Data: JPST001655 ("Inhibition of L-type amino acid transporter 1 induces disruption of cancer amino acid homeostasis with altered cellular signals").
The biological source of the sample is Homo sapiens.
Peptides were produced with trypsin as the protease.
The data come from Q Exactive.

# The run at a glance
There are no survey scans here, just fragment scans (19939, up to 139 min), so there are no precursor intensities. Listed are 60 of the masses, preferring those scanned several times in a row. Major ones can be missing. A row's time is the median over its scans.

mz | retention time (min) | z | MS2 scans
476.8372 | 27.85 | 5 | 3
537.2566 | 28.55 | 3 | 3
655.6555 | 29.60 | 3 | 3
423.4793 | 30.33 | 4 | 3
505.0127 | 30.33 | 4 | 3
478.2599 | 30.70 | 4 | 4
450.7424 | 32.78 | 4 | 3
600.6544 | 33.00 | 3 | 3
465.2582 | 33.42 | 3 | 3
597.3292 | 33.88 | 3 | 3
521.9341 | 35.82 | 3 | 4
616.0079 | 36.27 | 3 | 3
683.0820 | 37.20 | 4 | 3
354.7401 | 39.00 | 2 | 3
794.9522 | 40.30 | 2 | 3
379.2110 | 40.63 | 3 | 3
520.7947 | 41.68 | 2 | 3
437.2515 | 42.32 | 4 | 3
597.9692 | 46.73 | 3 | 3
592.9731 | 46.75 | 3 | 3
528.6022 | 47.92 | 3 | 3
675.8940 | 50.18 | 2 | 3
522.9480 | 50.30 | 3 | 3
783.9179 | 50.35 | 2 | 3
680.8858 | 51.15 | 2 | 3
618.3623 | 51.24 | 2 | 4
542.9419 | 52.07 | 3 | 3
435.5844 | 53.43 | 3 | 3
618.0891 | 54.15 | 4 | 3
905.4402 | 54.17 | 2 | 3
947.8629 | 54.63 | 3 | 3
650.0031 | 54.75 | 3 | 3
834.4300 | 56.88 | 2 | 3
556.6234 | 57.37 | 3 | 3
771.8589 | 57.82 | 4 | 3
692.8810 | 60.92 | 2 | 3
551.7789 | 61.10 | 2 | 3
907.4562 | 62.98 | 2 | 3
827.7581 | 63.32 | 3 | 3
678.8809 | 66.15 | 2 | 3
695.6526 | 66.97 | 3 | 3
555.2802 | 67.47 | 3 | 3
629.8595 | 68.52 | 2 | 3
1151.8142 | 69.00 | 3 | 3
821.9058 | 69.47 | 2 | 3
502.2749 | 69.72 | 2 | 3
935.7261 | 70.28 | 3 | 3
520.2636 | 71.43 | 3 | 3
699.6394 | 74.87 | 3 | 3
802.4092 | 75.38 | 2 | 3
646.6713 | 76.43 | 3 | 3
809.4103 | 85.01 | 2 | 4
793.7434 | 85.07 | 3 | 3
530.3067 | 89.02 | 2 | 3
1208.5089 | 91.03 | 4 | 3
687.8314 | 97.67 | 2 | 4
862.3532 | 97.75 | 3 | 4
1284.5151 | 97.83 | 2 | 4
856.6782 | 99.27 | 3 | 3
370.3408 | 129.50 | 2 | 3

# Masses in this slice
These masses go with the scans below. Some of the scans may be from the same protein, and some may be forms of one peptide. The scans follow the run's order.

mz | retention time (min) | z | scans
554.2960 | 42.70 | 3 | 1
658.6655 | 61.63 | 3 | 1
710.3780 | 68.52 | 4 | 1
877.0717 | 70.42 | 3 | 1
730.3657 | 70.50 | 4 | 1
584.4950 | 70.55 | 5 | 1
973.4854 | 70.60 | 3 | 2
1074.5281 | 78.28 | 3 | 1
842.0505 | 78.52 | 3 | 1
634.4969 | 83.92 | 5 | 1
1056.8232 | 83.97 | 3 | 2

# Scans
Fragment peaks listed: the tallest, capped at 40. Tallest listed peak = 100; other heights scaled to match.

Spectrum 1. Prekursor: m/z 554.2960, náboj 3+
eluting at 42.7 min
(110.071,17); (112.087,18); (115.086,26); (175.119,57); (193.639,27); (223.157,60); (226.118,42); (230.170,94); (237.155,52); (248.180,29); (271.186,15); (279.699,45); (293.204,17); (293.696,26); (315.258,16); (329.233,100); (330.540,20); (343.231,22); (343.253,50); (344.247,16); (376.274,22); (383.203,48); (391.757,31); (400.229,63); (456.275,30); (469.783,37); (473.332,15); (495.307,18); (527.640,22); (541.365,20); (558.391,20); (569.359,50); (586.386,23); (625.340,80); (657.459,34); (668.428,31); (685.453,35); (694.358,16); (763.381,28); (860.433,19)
Candidate: [TMT6plex]-RSIVPSS[Phospho]PQPQR
Match confidence: high, 95%
Source protein: Stromal interaction molecule 2 (STIM2, Q9P246)
Fragment ions: 112.087 (imm. R-NH3) | 175.119 (y1) | 193.639 (b1^2) | 226.118 (PQ internal) | 230.170 (whole tag) | 237.155 (b2^2) | 293.696 (b3^2) | 343.231 (b4^2) | 383.203 (y3-NH3) | 391.757 (b5^2) | 400.229 (y3) | 456.275 (b2-NH3) | 469.783 (b7-H3PO4^2) | 558.391 (a3) | 569.359 (b3-NH3) | 586.386 (b3) | 625.340 (y5) | 657.459 (a4) | 668.428 (b4-NH3) | 685.453 (b4) | 694.358 (y6-H3PO4)

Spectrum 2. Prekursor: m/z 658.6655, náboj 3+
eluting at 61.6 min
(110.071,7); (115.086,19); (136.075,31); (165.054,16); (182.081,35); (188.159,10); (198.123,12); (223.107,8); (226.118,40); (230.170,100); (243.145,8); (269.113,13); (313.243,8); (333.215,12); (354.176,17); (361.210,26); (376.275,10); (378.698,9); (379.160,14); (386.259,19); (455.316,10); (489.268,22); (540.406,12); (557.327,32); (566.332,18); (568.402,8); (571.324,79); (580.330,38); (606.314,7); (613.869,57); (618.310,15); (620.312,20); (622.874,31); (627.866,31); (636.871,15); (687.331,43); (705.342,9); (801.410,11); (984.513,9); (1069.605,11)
Candidate: [TMT6plex]-MQES[Phospho]PK[TMT6plex]LPQQSY
Match confidence: very high, 98%
Source protein: Transforming acidic coiled-coil-containing protein 2 (TACC2, O95359)
Fragment ions: 136.075 (imm. Y) | 182.081 (y1) | 230.170 (whole tag) | 269.113 (y2) | 333.215 (a1) | 354.176 (PQQ internal) | 361.210 (b1) | 379.160 (y3-H2O) | 489.268 (b2) | 568.402 (PK[TMT6plex]L internal) | 571.324 (b6-H3PO4^2) | 618.310 (b3) | 620.312 (b6^2) | 627.866 (b7-H3PO4^2) | 687.331 (b4-H3PO4)

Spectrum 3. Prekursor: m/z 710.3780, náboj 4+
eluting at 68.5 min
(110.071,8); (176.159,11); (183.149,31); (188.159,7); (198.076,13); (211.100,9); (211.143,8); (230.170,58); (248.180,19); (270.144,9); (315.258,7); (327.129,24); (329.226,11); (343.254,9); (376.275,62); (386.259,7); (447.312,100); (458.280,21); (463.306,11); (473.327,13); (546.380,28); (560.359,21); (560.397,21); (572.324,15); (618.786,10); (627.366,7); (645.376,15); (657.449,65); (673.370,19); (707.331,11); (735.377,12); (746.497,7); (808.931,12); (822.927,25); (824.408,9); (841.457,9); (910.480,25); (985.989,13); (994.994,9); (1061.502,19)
Candidate: [TMT6plex]-LDNTPAS[Phospho]PPRSPAEPNDIPIAK[TMT6plex]
Match confidence: moderate, 70%
Other candidates: [TMT6plex]-LDNTPASPPRS[Phospho]PAEPNDIPIAK[TMT6plex] [very low, 30%]
Source protein: Transforming acidic coiled-coil-containing protein 2 (TACC2, O95359)
Fragment ions, taking the likeliest candidate: 183.149 (IP-CO internal) | 211.143 (IP internal) | 230.170 (whole tag) | 270.144 (TPA internal) | 315.258 (a1) | 327.129 (PND internal) | 329.226 (y4^2) | 343.254 (b1) | 376.275 (y1) | 447.312 (y2) | 458.280 (b2) | 560.397 (y3) | 572.324 (b3) | 645.376 (a4) | 657.449 (y4) | 673.370 (b4) | 822.927 (b14-H3PO4^2) | 841.457 (b6) | 910.480 (b7-H3PO4) | 985.989 (b17-H3PO4^2)

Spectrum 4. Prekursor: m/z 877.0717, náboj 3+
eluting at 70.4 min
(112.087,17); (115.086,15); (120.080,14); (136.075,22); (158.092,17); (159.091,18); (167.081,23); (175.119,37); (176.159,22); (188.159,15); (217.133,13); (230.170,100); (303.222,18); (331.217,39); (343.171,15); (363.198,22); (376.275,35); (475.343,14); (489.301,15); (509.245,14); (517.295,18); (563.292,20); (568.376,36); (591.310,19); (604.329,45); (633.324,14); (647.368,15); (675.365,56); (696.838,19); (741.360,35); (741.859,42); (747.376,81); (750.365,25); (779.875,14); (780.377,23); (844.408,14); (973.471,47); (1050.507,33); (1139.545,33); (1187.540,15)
Candidate: [TMT6plex]-TWSAPYDGERPS[Phospho]PEPSPFGSR
Match confidence: very high, 99%
Source protein: FHF complex subunit HOOK-interacting protein 1B (FHIP1B, Q8N612)
Fragment ions: 112.087 (imm. R-NH3) | 120.080 (imm. F) | 136.075 (imm. Y) | 158.092 (y1-NH3) | 159.091 (imm. W) | 175.119 (y1) | 230.170 (whole tag) | 303.222 (a1) | 331.217 (b1) | 343.171 (GER internal) | 489.301 (a2) | 517.295 (b2) | 563.292 (y5) | 604.329 (b3) | 647.368 (a4) | 675.365 (b4) | 696.838 (b10^2) | 741.360 (y14-H3PO4^2) | 741.859 (y14-H3PO4^2 13C) | 747.376 (y7) | 779.875 (b12-H3PO4^2) | 780.377 (b12-H3PO4^2 13C) | 844.408 (precursor-H3PO4^3) | 973.471 (y9) | 1050.507 (b7) | 1139.545 (y11-H3PO4)

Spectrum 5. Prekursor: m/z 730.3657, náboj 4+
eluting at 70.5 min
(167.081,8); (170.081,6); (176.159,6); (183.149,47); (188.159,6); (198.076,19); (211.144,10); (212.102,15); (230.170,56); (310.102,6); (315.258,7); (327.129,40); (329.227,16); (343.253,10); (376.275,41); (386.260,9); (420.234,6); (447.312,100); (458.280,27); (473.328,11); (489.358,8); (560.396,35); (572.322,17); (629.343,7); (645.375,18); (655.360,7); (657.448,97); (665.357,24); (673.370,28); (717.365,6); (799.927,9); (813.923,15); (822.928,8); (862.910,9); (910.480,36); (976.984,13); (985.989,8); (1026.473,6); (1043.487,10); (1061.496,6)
Candidate: [TMT6plex]-LDNTPAS[Phospho]PPRS[Phospho]PAEPNDIPIAK[TMT6plex]
Match confidence: high, 90%
Source protein: Transforming acidic coiled-coil-containing protein 2 (TACC2, O95359)
Fragment ions: 183.149 (IP-CO internal) | 211.144 (IP internal) | 212.102 (PN internal) | 230.170 (whole tag) | 315.258 (a1) | 327.129 (PND internal) | 329.227 (y4^2) | 343.253 (b1) | 376.275 (y1) | 447.312 (y2) | 458.280 (b2) | 560.396 (y3) | 572.322 (b3) | 645.375 (a4) | 655.360 (b4-H2O) | 657.448 (y4) | 673.370 (b4) | 862.910 (b14-H3PO4^2) | 910.480 (b7-H3PO4)

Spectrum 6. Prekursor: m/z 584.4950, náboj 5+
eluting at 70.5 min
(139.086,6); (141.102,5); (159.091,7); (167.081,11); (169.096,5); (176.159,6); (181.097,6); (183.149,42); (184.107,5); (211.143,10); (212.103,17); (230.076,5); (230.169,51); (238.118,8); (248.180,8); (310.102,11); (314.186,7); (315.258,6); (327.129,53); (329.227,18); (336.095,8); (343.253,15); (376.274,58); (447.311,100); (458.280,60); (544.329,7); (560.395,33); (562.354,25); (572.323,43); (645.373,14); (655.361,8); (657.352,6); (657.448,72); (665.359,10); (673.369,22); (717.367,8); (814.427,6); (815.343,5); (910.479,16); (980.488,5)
Same neutral mass as scan 5, at another charge and at about the same time. Shared peaks include scan 5's b2, b3, b4, y1, y2, y3, y4 and y4^2.
Candidate: [TMT6plex]-LDNTPAS[Phospho]PPRS[Phospho]PAEPNDIPIAK[TMT6plex]
Match confidence: high, 90%
Source protein: Transforming acidic coiled-coil-containing protein 2 (TACC2, O95359)
Fragment ions: 141.102 (PA-CO internal) | 169.096 (PA internal) | 183.149 (IP-CO internal) | 184.107 (PN-CO internal) | 211.143 (IP internal) | 212.103 (PN internal) | 230.076 (DN internal) | 230.169 (whole tag) | 315.258 (a1) | 327.129 (PND internal) | 329.227 (y4^2) | 336.095 (PAS[Phospho] internal) | 343.253 (b1) | 376.274 (y1) | 447.311 (y2) | 458.280 (b2) | 544.329 (a3) | 560.395 (y3) | 572.323 (b3) | 645.373 (a4) | 655.361 (b4-H2O) | 657.448 (y4) | 673.369 (b4) | 910.479 (b7-H3PO4)

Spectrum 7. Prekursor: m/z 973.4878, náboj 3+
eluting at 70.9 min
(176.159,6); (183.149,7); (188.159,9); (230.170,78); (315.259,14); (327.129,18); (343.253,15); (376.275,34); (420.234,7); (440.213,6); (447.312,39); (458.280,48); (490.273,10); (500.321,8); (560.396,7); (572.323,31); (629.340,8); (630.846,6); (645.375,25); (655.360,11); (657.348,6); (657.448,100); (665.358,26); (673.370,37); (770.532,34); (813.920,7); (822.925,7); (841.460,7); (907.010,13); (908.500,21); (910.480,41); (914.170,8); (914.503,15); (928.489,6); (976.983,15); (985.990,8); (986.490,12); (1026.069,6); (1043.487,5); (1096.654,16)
Same neutral mass as scan 6, in a different charge state and at about the same time. The peaks in common include scan 6's b1, b2, b3, b4, y1, y2, y3 and y4.
Candidate: [TMT6plex]-LDNTPAS[Phospho]PPRS[Phospho]PAEPNDIPIAK[TMT6plex]
Match confidence: very high, 99%
Source protein: Transforming acidic coiled-coil-containing protein 2 (TACC2, O95359)
Fragment ions: 230.170 (whole tag) | 315.259 (a1) | 327.129 (PND internal) | 343.253 (b1) | 376.275 (y1) | 440.213 (PNDI internal) | 447.312 (y2) | 458.280 (b2) | 560.396 (y3) | 572.323 (b3) | 630.846 (b10-H3PO4^2) | 645.375 (a4) | 655.360 (b4-H2O) | 657.448 (y4) | 673.370 (b4) | 770.532 (y5) | 841.460 (b6) | 907.010 (y15-H3PO4^2) | 910.480 (b7-H3PO4) | 1096.654 (y8)

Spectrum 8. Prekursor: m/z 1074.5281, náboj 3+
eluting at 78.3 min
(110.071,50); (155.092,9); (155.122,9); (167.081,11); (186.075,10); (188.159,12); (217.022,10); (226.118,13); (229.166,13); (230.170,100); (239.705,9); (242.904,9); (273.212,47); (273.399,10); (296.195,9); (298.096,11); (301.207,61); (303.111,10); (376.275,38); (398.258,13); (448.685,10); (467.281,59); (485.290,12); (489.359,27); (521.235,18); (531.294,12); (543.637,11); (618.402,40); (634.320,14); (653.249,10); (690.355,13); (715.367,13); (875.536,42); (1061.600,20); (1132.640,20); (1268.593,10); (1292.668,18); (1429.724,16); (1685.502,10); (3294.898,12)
Candidate: [TMT6plex]-APSPT[Phospho]GPALISGAS[Phospho]PVHC[Carbamidomethyl]AADGTVELK[TMT6plex]
Match confidence: low, 40%
Other candidates: [TMT6plex]-APSPT[Phospho]GPALIS[Phospho]GASPVHC[Carbamidomethyl]AADGTVELK[TMT6plex] [very low, 15%]; [TMT6plex]-APS[Phospho]PT[Phospho]GPALISGASPVHC[Carbamidomethyl]AADGTVELK[TMT6plex] [very low, 15%]; [TMT6plex]-APS[Phospho]PTGPALISGAS[Phospho]PVHC[Carbamidomethyl]AADGTVELK[TMT6plex] [very low, 10%]; anything else [very low, 20%]
Source protein: Putative Polycomb group protein ASXL2 (ASXL2, Q76L83), if the peptide is right
Fragment ions, taking the likeliest candidate: 110.071 (imm. H) | 226.118 (GPA internal) | 230.170 (whole tag) | 273.212 (a1) | 298.096 (HC[Carbamidomethyl] internal) | 301.207 (b1) | 303.111 (C[Carbamidomethyl]AA internal) | 376.275 (y1) | 398.258 (b2) | 467.281 (b3-H2O) | 485.290 (b3) | 489.359 (y2) | 618.402 (y3) | 715.367 (y11^2) | 875.536 (y6) | 1061.600 (y8) | 1132.640 (y9) | 1292.668 (y10) | 1429.724 (b13)

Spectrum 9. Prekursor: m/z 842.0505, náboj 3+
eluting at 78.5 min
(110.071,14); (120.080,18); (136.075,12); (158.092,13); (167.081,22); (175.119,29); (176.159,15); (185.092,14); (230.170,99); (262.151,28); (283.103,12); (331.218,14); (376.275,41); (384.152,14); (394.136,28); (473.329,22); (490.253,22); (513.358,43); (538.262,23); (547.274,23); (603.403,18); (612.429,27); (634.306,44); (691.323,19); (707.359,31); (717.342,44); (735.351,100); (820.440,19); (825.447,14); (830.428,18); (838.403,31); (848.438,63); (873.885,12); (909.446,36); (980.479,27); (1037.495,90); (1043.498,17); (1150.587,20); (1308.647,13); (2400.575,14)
Candidate: [TMT6plex]-MEGSTISS[Phospho]NGTLGAASNVFESR
Match confidence: moderate, 70%
Other candidates: [TMT6plex]-MEGSTIS[Phospho]SNGTLGAASNVFESR [very low, 30%]
Source protein: Microtubule-actin cross-linking factor 1, isoforms 6/7 (MACF1, O94854)
Fragment ions, taking the likeliest candidate: 120.080 (imm. F) | 158.092 (y1-NH3) | 175.119 (y1) | 230.170 (whole tag) | 262.151 (y2) | 490.253 (b2) | 538.262 (y4) | 547.274 (b3) | 634.306 (b4) | 707.359 (a5) | 717.342 (b5-H2O) | 735.351 (b5) | 820.440 (a6) | 830.428 (b6-H2O) | 838.403 (y7) | 848.438 (b6) | 909.446 (y8) | 980.479 (y9) | 1037.495 (y10) | 1150.587 (y11) | 1308.647 (y13)

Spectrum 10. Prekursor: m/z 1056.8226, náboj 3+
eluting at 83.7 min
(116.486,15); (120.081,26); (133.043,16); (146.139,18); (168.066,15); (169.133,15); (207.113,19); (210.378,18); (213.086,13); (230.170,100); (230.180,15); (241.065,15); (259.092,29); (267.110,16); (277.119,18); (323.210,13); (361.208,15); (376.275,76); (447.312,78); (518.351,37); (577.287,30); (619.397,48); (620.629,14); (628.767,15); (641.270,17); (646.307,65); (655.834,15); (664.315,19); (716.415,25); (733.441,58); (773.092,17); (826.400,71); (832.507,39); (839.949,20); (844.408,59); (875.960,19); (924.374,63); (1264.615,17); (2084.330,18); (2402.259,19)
Candidate: [TMT6plex]-MSESPT[Phospho]PC[Carbamidomethyl]SGSSFEETEALVNTAAK[TMT6plex]
Match confidence: low, 45%
Other candidates: [TMT6plex]-MSES[Phospho]PTPC[Carbamidomethyl]SGSSFEETEALVNTAAK[TMT6plex] [low, 40%]; anything else [very low, 15%]
Source protein: Transforming acidic coiled-coil-containing protein 2 (TACC2, O95359), if the peptide is right
Fragment ions, taking the likeliest candidate: 120.081 (imm. F) | 133.043 (imm. C(cam)) | 230.170 (whole tag) | 259.092 (EE internal) | 277.119 (FE internal) | 361.208 (b1) | 376.275 (y1) | 447.312 (y2) | 518.351 (y3) | 577.287 (b3) | 619.397 (y4) | 646.307 (b4-H2O) | 664.315 (b4) | 716.415 (y5-NH3) | 733.441 (y5) | 832.507 (y6) | 844.408 (b6-H3PO4) | 924.374 (b6-H2O)

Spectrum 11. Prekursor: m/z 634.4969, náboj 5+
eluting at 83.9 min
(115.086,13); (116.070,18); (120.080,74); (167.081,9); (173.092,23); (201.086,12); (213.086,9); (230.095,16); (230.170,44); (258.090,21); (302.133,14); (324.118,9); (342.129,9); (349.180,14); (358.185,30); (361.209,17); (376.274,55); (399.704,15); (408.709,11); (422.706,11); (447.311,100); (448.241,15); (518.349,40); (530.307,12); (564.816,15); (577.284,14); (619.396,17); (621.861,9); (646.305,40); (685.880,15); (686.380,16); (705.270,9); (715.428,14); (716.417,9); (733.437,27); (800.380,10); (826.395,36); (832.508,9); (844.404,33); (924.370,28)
Candidate: [TMT6plex]-MSES[Phospho]PTPC[Carbamidomethyl]SGSSFEETEALVNTAAK[TMT6plex]
Match confidence: high, 90%
Source protein: Transforming acidic coiled-coil-containing protein 2 (TACC2, O95359)
Fragment ions: 120.080 (imm. F) | 173.092 (TA internal) | 201.086 (EA internal) | 230.095 (PC[Carbamidomethyl]-CO internal) | 230.170 (whole tag) | 258.090 (PC[Carbamidomethyl] internal) | 302.133 (TEA internal) | 361.209 (b1) | 376.274 (y1) | 447.311 (y2) | 448.241 (b2) | 518.349 (y3) | 577.284 (b3) | 619.396 (y4) | 646.305 (b4-H3PO4) | 715.428 (y5-H2O) | 716.417 (y5-NH3) | 733.437 (y5) | 832.508 (y6) | 844.404 (b6-H3PO4) | 924.370 (b6-H2O)

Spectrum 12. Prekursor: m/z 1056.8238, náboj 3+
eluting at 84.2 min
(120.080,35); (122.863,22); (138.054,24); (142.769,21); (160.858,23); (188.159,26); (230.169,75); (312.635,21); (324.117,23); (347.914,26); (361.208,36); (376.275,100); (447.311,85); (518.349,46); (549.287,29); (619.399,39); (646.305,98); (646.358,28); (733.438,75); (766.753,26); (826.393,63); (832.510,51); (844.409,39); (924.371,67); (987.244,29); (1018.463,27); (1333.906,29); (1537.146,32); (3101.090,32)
Same neutral mass as scan 11, in a different charge state and at about the same time. Shared peaks include scan 11's b1, y1, y2, y3, y4, y5 and y6.
Candidate: [TMT6plex]-MSES[Phospho]PTPC[Carbamidomethyl]SGSSFEETEALVNTAAK[TMT6plex]
Match confidence: high, 85%
Other candidates: anything else [very low, 15%]
Source protein: Transforming acidic coiled-coil-containing protein 2 (TACC2, O95359)
Fragment ions: 120.080 (imm. F) | 230.169 (whole tag) | 361.208 (b1) | 376.275 (y1) | 447.311 (y2) | 518.349 (y3) | 549.287 (a3) | 619.399 (y4) | 646.305 (b4-H3PO4) | 733.438 (y5) | 832.510 (y6) | 844.409 (b6-H3PO4) | 924.371 (b6-H2O)

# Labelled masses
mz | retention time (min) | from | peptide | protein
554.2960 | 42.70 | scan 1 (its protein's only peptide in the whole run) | [TMT6plex]-RSIVPSS[Phospho]PQPQR | STIM2 (rests on one peptide)
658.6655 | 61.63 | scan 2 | [TMT6plex]-MQES[Phospho]PK[TMT6plex]LPQQSY | TACC2
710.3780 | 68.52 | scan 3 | [TMT6plex]-LDNTPAS[Phospho]PPRSPAEPNDIPIAK[TMT6plex] (site uncertain) | TACC2
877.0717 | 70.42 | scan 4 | [TMT6plex]-TWSAPYDGERPS[Phospho]PEPSPFGSR | FHIP1B
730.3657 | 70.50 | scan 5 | [TMT6plex]-LDNTPAS[Phospho]PPRS[Phospho]PAEPNDIPIAK[TMT6plex] | TACC2
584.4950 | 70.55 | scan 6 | [TMT6plex]-LDNTPAS[Phospho]PPRS[Phospho]PAEPNDIPIAK[TMT6plex] | TACC2
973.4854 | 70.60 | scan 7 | [TMT6plex]-LDNTPAS[Phospho]PPRS[Phospho]PAEPNDIPIAK[TMT6plex] | TACC2
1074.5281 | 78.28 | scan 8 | [TMT6plex]-APSPT[Phospho]GPALISGAS[Phospho]PVHC[Carbamidomethyl]AADGTVELK[TMT6plex] (only a guess) | ASXL2, if the peptide is right
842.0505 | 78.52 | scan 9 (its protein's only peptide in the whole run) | [TMT6plex]-MEGSTISS[Phospho]NGTLGAASNVFESR (site uncertain) | MACF1 (rests on one peptide)
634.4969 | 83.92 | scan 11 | [TMT6plex]-MSES[Phospho]PTPC[Carbamidomethyl]SGSSFEETEALVNTAAK[TMT6plex] | TACC2
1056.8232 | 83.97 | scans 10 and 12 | [TMT6plex]-MSES[Phospho]PTPC[Carbamidomethyl]SGSSFEETEALVNTAAK[TMT6plex] | TACC2

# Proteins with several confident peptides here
- Scans 2, 3, 5, 6, 7, 11 and 12: 3 peptides of Transforming acidic coiled-coil-containing protein 2 (TACC2, O95359). These scans cover residues 2311-2332, 2356-2367 and 2566-2590 of its 2948 residues. Scan 10 may belong here too.